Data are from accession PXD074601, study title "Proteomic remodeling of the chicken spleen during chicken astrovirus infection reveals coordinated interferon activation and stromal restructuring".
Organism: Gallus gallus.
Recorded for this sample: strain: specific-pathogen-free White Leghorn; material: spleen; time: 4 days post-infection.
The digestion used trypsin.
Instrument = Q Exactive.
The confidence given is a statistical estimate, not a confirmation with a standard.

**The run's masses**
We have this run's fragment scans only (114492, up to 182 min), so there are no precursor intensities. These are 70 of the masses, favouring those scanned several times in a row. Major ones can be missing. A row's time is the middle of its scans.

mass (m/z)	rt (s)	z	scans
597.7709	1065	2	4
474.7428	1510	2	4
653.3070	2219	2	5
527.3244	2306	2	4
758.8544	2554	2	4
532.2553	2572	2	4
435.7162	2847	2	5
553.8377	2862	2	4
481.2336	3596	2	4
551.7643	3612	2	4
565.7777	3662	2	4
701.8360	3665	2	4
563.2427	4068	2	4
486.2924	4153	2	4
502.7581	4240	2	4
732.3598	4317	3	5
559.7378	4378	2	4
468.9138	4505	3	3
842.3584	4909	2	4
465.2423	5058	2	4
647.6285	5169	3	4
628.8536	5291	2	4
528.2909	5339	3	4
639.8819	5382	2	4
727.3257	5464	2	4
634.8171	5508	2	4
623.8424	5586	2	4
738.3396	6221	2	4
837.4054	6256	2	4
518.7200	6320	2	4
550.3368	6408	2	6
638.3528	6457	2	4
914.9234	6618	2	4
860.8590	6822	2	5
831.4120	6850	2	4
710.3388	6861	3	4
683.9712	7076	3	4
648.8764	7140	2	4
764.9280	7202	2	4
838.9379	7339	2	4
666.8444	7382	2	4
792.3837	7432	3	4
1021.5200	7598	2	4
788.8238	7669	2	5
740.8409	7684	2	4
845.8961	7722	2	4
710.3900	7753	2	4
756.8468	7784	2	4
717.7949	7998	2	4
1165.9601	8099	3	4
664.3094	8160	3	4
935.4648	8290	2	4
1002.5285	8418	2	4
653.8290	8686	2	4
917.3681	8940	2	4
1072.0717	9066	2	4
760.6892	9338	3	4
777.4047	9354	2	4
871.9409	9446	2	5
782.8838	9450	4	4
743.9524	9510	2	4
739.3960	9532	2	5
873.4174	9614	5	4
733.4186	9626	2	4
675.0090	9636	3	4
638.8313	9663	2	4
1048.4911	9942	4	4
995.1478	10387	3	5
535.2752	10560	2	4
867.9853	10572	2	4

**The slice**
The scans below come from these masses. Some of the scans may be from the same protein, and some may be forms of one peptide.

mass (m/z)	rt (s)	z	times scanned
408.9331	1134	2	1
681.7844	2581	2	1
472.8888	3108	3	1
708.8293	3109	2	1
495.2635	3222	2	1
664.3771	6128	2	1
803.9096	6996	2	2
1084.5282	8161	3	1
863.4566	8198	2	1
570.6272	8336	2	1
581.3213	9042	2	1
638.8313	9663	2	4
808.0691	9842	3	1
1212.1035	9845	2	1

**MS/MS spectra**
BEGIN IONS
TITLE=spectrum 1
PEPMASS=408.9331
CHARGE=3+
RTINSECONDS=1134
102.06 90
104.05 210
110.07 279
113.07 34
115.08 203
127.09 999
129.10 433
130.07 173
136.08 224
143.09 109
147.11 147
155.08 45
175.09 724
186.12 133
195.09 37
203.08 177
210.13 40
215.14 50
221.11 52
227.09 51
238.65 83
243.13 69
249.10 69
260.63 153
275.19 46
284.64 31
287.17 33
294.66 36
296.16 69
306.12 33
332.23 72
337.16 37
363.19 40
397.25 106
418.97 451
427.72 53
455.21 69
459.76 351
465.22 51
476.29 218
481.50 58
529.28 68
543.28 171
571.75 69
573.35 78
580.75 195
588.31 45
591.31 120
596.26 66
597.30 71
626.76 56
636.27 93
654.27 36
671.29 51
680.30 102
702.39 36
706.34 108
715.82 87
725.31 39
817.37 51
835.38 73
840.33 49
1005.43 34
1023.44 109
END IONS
Peak assignments: none
First choice: no peptide assigned

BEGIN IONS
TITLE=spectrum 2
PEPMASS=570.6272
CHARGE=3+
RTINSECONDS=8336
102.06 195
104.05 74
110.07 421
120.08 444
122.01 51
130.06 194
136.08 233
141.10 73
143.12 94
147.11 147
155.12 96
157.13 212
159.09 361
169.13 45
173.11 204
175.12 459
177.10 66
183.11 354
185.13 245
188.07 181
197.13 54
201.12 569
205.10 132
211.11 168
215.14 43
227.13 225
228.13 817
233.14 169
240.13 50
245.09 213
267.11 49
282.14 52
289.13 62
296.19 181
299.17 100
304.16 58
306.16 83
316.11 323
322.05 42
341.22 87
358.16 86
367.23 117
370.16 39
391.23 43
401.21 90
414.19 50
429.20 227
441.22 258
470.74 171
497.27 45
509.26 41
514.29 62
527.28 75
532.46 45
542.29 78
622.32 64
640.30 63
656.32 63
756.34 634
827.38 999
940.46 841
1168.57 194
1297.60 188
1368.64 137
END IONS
Peak assignments:
  175.12 y(1)+ +R
  304.16 y(2)+ +E
  441.22 y(3)+ +H
  756.34 y(5)+ +WE
  827.38 y(6)+ +A
  414.19 y(6)++
  940.46 y(7)+ +L
  470.74 y(7)++
  527.28 y(8)++ +I
  1168.57 y(9)+ +D
  1297.60 y(10)+ +E
  1368.64 y(11)+ +A
  228.13 b(2)+ +IN
  341.22 b(3)+ +L
  656.32 b(6)+ +AED
  370.16 y(5)-NH3++
  640.30 y(10)-H2O++
  211.11 b(2)-NH3+
  267.11 int(EH)
  299.17 int(NLA)
  316.11 int(AED)
  358.16 int(EDI)
  429.20 int(LAED)
  102.06 immonium E
  110.07 immonium H
  159.09 immonium W
First choice: INLAEDILAWEHER via the M+1 peak
Confidence: 0.99

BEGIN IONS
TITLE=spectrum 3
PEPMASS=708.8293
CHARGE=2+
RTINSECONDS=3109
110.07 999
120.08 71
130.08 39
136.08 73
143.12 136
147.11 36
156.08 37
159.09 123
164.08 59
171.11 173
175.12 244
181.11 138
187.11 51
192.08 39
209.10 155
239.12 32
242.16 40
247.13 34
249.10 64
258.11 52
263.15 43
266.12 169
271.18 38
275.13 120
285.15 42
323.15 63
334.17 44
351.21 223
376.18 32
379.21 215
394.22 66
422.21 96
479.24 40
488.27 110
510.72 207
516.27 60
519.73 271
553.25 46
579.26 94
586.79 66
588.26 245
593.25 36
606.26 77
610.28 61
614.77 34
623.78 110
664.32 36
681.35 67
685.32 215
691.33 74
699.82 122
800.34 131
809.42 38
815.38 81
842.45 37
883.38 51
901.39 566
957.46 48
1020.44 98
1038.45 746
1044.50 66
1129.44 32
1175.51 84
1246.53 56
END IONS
Peak assignments:
  175.12 y(1)+ +R
  685.32 y(5)+
  800.34 y(6)+ +D
  901.39 y(7)+ +T
  1038.45 y(8)+ +H
  519.73 y(8)++
  1175.51 y(9)+ +H
  588.26 y(9)++
  623.78 y(10)++ +A
  171.11 b(2)+ +AV
  379.21 b(4)+ +AH
  516.27 b(5)+ +H
  1129.44 b(10)+
  271.18 y(2)-NH3+
  883.38 y(7)-H2O+
  1020.44 y(8)-H2O+
  510.72 y(8)-H2O++
  579.26 y(9)-H2O++
  614.77 y(10)-H2O++
  143.12 a(2)+
  351.21 a(4)+
  488.27 a(5)+
  699.82 parent-H2O++
  181.11 int(AH-CO)
  209.10 int(AH)
  239.12 int(HT)
  247.13 int(HH-CO)
  275.13 int(HH)
  110.07 immonium H
  120.08 immonium F
First choice: AVAHHTDC(+45.99)TFIR
Confidence: 0.99

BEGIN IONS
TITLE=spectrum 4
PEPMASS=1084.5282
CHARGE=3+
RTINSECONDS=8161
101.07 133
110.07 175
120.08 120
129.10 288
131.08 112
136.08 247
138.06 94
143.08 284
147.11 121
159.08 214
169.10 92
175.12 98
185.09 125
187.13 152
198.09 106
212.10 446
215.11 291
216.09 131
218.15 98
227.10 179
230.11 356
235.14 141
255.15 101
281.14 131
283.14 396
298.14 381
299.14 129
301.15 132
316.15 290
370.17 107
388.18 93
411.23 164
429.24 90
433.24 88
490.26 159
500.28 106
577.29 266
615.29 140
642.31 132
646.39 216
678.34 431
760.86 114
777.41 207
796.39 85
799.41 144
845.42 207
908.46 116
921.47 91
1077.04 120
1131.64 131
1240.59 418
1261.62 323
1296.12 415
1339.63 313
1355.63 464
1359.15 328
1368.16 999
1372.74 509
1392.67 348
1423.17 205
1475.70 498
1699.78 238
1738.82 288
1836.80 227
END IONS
Peak assignments:
  147.11 y(1)+ +K
  433.24 y(4)+ +AQS
  490.26 y(5)+ +G
  577.29 y(6)+ +S
  678.34 y(7)+ +T
  777.41 y(8)+ +V
  908.46 y(9)+ +M
  1240.59 y(12)+ +GFQ
  1355.63 y(13)+ +N(+0.98)
  1699.78 y(17)+
  1296.12 y(26)++
  1339.63 y(27)++ +S
  1368.16 y(28)++ +G
  1475.70 y(30)++ +SQ
  143.08 b(2)+ +AA
  230.11 b(3)+ +S
  301.15 b(4)+ +A
  388.18 b(5)+ +S
  129.10 y(1)-H2O+
  1359.15 y(28)-H2O++
  1423.17 y(29)-H2O++
  212.10 b(3)-H2O+
  283.14 b(4)-H2O+
  370.17 b(5)-H2O+
  101.07 immonium Q
  110.07 immonium H
  120.08 immonium F
First choice: AASASQGSASAAEVLLHTATAN(+0.98)GFQMVTSGAQSK via the M+1 peak
Confidence: 0.90

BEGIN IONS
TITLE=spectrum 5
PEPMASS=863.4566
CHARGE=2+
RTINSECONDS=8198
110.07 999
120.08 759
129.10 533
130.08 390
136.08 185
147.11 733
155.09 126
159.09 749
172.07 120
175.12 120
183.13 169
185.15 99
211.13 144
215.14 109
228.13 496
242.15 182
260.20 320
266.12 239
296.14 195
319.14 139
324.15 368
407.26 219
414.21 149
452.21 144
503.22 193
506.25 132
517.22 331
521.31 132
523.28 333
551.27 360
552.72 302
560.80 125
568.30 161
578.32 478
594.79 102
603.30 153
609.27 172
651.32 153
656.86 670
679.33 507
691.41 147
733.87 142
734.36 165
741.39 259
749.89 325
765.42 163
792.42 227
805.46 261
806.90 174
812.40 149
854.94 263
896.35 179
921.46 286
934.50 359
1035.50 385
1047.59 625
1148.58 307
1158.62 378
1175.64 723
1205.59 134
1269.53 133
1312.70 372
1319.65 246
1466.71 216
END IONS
Peak assignments:
  147.11 y(1)+ +K
  260.20 y(2)+ +I
  407.26 y(3)+ +F
  521.31 y(4)+ +N
  578.32 y(5)+ +G
  691.41 y(6)+ +I
  805.46 y(7)+ +N
  934.50 y(8)+ +E
  1047.59 y(9)+ +L
  1175.64 y(10)+ +Q
  1312.70 y(11)+ +H
  656.86 y(11)++
  749.89 y(12)++ +W
  228.13 b(2)+ +LN
  414.21 b(3)+ +W
  551.27 b(4)+ +H
  679.33 b(5)+ +Q
  792.42 b(6)+ +L
  921.46 b(7)+ +E
  1035.50 b(8)+ +N
  1148.58 b(9)+ +I
  1205.59 b(10)+ +G
  603.30 b(10)++
  1319.65 b(11)+ +N
  1466.71 b(12)+ +F
  733.87 b(12)++
  1158.62 y(10)-NH3+
  741.39 y(12)-NH3++
  651.32 b(11)-H2O++
  523.28 a(4)+
  854.94 parent-NH3++
  172.07 int(GN)
  266.12 int(HQ)
  319.14 int(GNF)
  324.15 int(WH)
  452.21 int(WHQ)
  110.07 immonium H
  120.08 immonium F
  159.09 immonium W
  734.36 b(12)++ 13C
First choice: LNWHQLENIGNFIK
Confidence: 0.99

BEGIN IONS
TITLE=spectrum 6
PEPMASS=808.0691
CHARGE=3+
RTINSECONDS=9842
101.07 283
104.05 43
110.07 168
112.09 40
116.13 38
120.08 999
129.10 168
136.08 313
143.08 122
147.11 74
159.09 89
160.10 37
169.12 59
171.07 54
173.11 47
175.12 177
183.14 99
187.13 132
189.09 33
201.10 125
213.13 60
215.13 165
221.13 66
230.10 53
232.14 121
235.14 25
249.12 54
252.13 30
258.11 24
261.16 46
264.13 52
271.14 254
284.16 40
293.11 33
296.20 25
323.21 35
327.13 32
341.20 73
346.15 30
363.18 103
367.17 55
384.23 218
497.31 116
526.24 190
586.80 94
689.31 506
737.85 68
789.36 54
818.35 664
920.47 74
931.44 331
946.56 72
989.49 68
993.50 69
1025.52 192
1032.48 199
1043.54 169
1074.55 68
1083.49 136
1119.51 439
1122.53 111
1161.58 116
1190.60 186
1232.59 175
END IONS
Peak assignments:
  175.12 y(1)+ +R
  232.14 y(2)+ +G
  363.18 y(3)+ +M
  526.24 y(4)+ +Y
  689.31 y(5)+ +Y
  818.35 y(6)+ +E
  931.44 y(7)+ +L
  1032.48 y(8)+ +T
  1119.51 y(9)+ +S
  1232.59 y(10)+ +L
  143.08 b(2)+ +AA
  271.14 b(3)+ +Q
  384.23 b(4)+ +L
  497.31 b(5)+ +I
  1043.54 b(10)+
  1190.60 b(11)+ +F
  346.15 y(3)-NH3+
  1025.52 b(10)-H2O+
  586.80 b(11)-H2O++
  189.09 int(ST)
  221.13 int(TF-CO)
  249.12 int(TF)
  293.11 int(EY)
  327.13 int(YY)
  101.07 immonium Q
  104.05 immonium M
  112.09 immonium R-NH3
  120.08 immonium F
  136.08 immonium Y
First choice: AAQLIDKDSTFLSTLEYYMGR
Confidence: 0.99

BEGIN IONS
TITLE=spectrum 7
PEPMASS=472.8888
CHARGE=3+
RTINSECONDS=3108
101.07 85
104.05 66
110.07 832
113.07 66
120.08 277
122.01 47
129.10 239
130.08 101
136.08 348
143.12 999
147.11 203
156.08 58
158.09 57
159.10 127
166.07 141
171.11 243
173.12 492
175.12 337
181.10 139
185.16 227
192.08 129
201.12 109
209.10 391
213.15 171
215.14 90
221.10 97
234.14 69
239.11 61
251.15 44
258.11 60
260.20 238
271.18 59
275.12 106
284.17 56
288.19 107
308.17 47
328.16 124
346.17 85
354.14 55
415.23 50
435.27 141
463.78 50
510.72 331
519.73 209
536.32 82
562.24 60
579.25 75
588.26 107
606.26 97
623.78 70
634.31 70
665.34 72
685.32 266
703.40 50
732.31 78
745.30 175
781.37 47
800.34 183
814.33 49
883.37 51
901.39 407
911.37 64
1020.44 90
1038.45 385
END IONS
Same neutral mass as scan 3, at another charge and at about the same time. Shared peaks include that scan's y(1)+, y(5)+, y(6)+, y(7)+, y(8)+, y(8)++, y(9)++ and y(10)++.
Peak assignments:
  175.12 y(1)+ +R
  435.27 y(3)+ +FI
  536.32 y(4)+ +T
  685.32 y(5)+ +C(+45.99)
  800.34 y(6)+ +D
  901.39 y(7)+ +T
  1038.45 y(8)+ +H
  519.73 y(8)++
  588.26 y(9)++ +H
  623.78 y(10)++ +A
  171.11 b(2)+ +AV
  158.09 y(1)-NH3+
  271.18 y(2)-NH3+
  883.37 y(7)-H2O+
  1020.44 y(8)-H2O+
  510.72 y(8)-H2O++
  579.25 y(9)-H2O++
  181.10 b(4)-H2O++
  143.12 a(2)+
  209.10 int(AH)
  239.11 int(HT)
  275.12 int(HH)
  308.17 int(VAH)
  354.14 int(HTD)
  110.07 immonium H
  120.08 immonium F
First choice: AVAHHTDC(+45.99)TFIR
Confidence: 0.99

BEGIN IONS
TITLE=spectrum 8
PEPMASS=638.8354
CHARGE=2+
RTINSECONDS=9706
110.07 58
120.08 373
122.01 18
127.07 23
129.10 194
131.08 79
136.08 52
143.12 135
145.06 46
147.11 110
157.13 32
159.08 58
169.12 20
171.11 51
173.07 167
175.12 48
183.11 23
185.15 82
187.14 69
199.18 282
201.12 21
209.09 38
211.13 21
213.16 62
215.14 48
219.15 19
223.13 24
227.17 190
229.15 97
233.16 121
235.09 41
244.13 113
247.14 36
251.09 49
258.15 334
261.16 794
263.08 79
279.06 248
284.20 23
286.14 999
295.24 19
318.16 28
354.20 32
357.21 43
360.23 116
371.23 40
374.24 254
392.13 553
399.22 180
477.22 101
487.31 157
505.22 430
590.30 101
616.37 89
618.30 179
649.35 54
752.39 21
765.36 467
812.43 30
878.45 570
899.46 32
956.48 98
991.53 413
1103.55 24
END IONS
Peak assignments:
  147.11 y(1)+ +K
  261.16 y(2)+ +N
  374.24 y(3)+ +I
  616.37 y(5)+ +EL
  765.36 y(6)+ +C(+45.99)
  878.45 y(7)+ +L
  991.53 y(8)+ +I
  286.14 b(3)+ +DGI
  399.22 b(4)+ +I
  129.10 y(1)-H2O+
  244.13 y(2)-NH3+
  357.21 y(3)-NH3+
  145.06 a(2)+
  258.15 a(3)+
  371.23 a(4)+
  199.18 int(II-CO)
  227.17 int(II)
  284.20 int(GII)
  392.13 int(LC(+45.99)E)
  505.22 int(ILC(+45.99)E)
First choice: DGIILC(+45.99)ELINK
Confidence: 0.99
Probable co-eluting peptide: GLFGSYVDIFR (2+, m/z 637.33): b(2)+ 171.11, y(1)+ 175.12, y(6)+ 812.43, y(7)+ 899.46, y(8)+ 956.48, y(9)+ 1103.55

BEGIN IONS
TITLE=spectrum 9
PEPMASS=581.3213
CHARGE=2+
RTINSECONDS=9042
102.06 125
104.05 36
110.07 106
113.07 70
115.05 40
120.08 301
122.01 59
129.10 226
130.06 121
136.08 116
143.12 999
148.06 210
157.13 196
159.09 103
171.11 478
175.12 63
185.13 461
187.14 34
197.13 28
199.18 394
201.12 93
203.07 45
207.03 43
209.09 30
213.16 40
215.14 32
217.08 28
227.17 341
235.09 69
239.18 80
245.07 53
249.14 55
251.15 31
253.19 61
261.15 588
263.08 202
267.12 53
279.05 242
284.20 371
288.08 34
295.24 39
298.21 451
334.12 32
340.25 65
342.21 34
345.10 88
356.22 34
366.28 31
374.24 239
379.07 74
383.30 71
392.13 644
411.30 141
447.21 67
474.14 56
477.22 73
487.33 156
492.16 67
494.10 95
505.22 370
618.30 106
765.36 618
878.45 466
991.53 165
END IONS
Against scan 8, this peptide measures about 115.03 Da lighter. Recurring here: scan 8's y(2)+, y(3)+, y(6)+, y(7)+ and y(8)+. Shifted by that mass: scan 8's b(3)+ to 171.11 (b(2)+ here), b(4)+ to 284.20 (b(3)+ here).
Peak assignments:
  261.15 y(2)+ +NK
  374.24 y(3)+ +I
  487.33 y(4)+ +L
  765.36 y(6)+ +C(+45.99)E
  878.45 y(7)+ +L
  991.53 y(8)+ +I
  171.11 b(2)+ +GI
  284.20 b(3)+ +I
  129.10 y(1)-H2O+
  143.12 a(2)+
  356.22 int(ELI)
  392.13 int(LC(+45.99)E)
  505.22 int(ILC(+45.99)E)
  102.06 immonium E
First choice: GIILC(+45.99)ELINK
Confidence: 0.99

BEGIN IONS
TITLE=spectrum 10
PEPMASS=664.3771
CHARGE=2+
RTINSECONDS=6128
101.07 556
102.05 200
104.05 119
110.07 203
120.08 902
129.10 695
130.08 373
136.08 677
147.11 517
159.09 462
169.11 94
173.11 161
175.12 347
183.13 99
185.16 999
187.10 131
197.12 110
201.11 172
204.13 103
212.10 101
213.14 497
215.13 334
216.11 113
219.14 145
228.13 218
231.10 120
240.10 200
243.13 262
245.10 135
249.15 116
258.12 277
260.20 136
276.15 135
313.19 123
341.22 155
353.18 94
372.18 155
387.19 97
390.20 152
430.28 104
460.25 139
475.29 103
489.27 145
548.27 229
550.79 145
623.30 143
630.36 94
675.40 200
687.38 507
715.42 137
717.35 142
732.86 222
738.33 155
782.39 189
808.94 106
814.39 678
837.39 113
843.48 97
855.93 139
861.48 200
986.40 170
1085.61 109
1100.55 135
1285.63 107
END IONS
Peak assignments:
  147.11 y(1)+ +K
  276.15 y(2)+ +E
  390.20 y(3)+ +N
  489.27 y(4)+ +V
  715.42 y(6)+ +LI
  843.48 y(7)+ +Q
  1085.61 y(9)+ +EL
  243.13 b(2)+ +IE
  372.18 b(3)+ +E
  215.13 a(2)+
  101.07 immonium Q
  102.05 immonium E
First choice: IEELQLIVNEK
Confidence: 0.90

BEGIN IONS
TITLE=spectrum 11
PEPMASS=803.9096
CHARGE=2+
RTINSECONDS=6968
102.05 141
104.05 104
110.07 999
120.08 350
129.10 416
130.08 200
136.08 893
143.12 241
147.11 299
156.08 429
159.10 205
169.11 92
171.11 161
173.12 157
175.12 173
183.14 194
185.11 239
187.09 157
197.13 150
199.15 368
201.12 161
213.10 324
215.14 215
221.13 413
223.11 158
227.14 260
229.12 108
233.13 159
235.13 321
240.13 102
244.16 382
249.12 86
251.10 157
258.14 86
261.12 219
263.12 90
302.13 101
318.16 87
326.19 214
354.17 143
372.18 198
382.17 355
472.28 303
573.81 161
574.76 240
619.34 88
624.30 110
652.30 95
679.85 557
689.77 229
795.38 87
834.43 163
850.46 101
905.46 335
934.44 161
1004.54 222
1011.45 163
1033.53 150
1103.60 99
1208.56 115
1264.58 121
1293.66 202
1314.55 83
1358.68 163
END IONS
Peak assignments:
  147.11 y(1)+ +K
  472.28 y(4)+ +PEV
  619.34 y(5)+ +F
  834.43 y(7)+ +SQ
  905.46 y(8)+ +A
  1004.54 y(9)+ +V
  1103.60 y(10)+ +V
  372.18 b(3)+ +ELE
  354.17 b(3)-H2O+
  102.05 a(1)+
  215.14 a(2)+
  104.05 immonium M
  120.08 immonium F
First choice: ELEMVVASQFPEVK via the M+1 peak
Confidence: 0.90

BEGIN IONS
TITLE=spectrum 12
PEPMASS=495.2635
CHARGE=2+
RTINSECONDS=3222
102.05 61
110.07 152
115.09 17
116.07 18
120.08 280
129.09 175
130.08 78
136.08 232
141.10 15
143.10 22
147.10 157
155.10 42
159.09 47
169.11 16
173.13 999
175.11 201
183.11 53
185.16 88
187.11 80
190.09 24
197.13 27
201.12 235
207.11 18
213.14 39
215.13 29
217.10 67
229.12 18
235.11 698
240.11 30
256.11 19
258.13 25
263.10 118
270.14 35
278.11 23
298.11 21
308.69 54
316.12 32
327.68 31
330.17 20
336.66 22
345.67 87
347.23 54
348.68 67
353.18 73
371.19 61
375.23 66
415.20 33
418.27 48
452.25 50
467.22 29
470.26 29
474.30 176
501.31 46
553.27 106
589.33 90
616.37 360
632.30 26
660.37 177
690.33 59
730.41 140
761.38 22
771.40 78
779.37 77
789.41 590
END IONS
Peak assignments:
  375.23 y(3)+ +LSR
  474.30 y(4)+ +V
  589.33 y(5)+ +D
  660.37 y(6)+ +A
  789.41 y(7)+ +E
  201.12 b(2)+ +TV
  330.17 b(3)+ +E
  771.40 y(7)-H2O+
  183.11 b(2)-H2O+
  173.13 a(2)+
  102.05 immonium E
First choice: TVEADVLSR
Confidence: 0.90

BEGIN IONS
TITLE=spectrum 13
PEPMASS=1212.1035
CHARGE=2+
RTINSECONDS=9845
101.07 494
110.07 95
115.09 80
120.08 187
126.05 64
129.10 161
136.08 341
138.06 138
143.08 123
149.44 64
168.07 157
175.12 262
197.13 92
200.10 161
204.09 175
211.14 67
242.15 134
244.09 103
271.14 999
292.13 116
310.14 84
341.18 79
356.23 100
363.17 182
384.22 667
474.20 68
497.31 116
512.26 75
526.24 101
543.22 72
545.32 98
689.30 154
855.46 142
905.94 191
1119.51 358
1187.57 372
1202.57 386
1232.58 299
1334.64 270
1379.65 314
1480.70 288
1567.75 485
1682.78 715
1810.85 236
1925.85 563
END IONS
Peak assignments:
  175.12 y(1)+ +R
  526.24 y(4)+ +YMG
  689.30 y(5)+ +Y
  1119.51 y(9)+
  1232.58 y(10)+ +L
  1379.65 y(11)+ +F
  1480.70 y(12)+ +T
  1567.75 y(13)+ +S
  1682.78 y(14)+ +D
  1810.85 y(15)+ +K
  905.94 y(15)++
  143.08 b(2)+ +AA
  271.14 b(3)+ +Q
  384.22 b(4)+ +L
  497.31 b(5)+ +I
  855.46 b(8)+ +DKD
  115.09 a(2)+
  356.23 a(4)+
  1202.57 parent-H2O++
  200.10 int(AQ)
  242.15 int(QL)
  101.07 immonium Q
  120.08 immonium F
  136.08 immonium Y
First choice: AAQLIDKDSTFLSTLEYYMGR via the M+1 peak
Confidence: 0.99

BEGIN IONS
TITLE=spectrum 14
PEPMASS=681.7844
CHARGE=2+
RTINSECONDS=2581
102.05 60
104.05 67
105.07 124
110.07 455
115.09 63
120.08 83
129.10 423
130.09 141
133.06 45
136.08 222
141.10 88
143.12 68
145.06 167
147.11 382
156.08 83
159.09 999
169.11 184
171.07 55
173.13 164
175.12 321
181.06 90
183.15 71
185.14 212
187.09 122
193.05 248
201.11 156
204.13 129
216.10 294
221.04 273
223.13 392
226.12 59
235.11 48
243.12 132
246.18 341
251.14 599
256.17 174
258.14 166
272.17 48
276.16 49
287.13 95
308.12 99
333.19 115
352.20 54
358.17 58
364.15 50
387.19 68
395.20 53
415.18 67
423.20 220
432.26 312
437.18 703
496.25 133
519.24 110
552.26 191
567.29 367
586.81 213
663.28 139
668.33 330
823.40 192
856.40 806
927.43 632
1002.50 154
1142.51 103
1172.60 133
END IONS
Peak assignments:
  175.12 y(1)+ +R
  276.16 y(2)+ +T
  333.19 y(3)+ +G
  496.25 y(4)+ +Y
  567.29 y(5)+ +A
  668.33 y(6)+ +T
  856.40 y(8)+ +GM
  927.43 y(9)+ +A
  1142.51 y(11)+ +SQ
  221.04 b(2)+ +C(+45.99)A
  519.24 y(10)-H2O++
  193.05 a(2)+
  287.13 int(ASQ)
  358.17 int(ASQA)
  104.05 immonium M
  136.08 immonium Y
First choice: C(+45.99)ASQAGMTAYGTR
Confidence: 0.99

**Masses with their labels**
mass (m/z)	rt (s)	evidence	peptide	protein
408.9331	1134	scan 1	not assigned	-
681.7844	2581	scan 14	C(+45.99)ASQAGMTAYGTR	CNN3
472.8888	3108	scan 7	AVAHHTDC(+45.99)TFIR	PSMC5
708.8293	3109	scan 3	AVAHHTDC(+45.99)TFIR	PSMC5
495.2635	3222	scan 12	TVEADVLSR	NCLN
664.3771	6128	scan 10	IEELQLIVNEK	PSMC5
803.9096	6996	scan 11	ELEMVVASQFPEVK via the M+1 peak	NCLN
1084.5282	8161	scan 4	AASASQGSASAAEVLLHTATAN(+0.98)GFQMVTSGAQSK via the M+1 peak	NCLN
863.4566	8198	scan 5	LNWHQLENIGNFIK	CNN3
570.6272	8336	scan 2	INLAEDILAWEHER via the M+1 peak	NCLN
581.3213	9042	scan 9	GIILC(+45.99)ELINK	CNN3
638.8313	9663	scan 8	DGIILC(+45.99)ELINK	CNN3
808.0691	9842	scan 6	AAQLIDKDSTFLSTLEYYMGR	NCLN
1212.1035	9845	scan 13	AAQLIDKDSTFLSTLEYYMGR via the M+1 peak	NCLN

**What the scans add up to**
- Scans 2, 4, 6, 11, 12 and 13: 5 peptides of BOS complex subunit NCLN (NCLN, Q5ZJH2). These scans cover residues 73-81, 160-193, 339-352, 360-373 and 464-484 of its 562 residues.
- Scans 3, 7 and 10: 2 peptides of 26S proteasome regulatory subunit 8 (PSMC5, F1NU79). These scans cover residues 33-43 and 207-218 of its 411 residues.
- Scans 5, 8, 9 and 14: 4 peptides of Calponin (CNN3, A0A1L1RWF6). These scans cover residues 54-64, 78-91 and 173-185 of its 331 residues.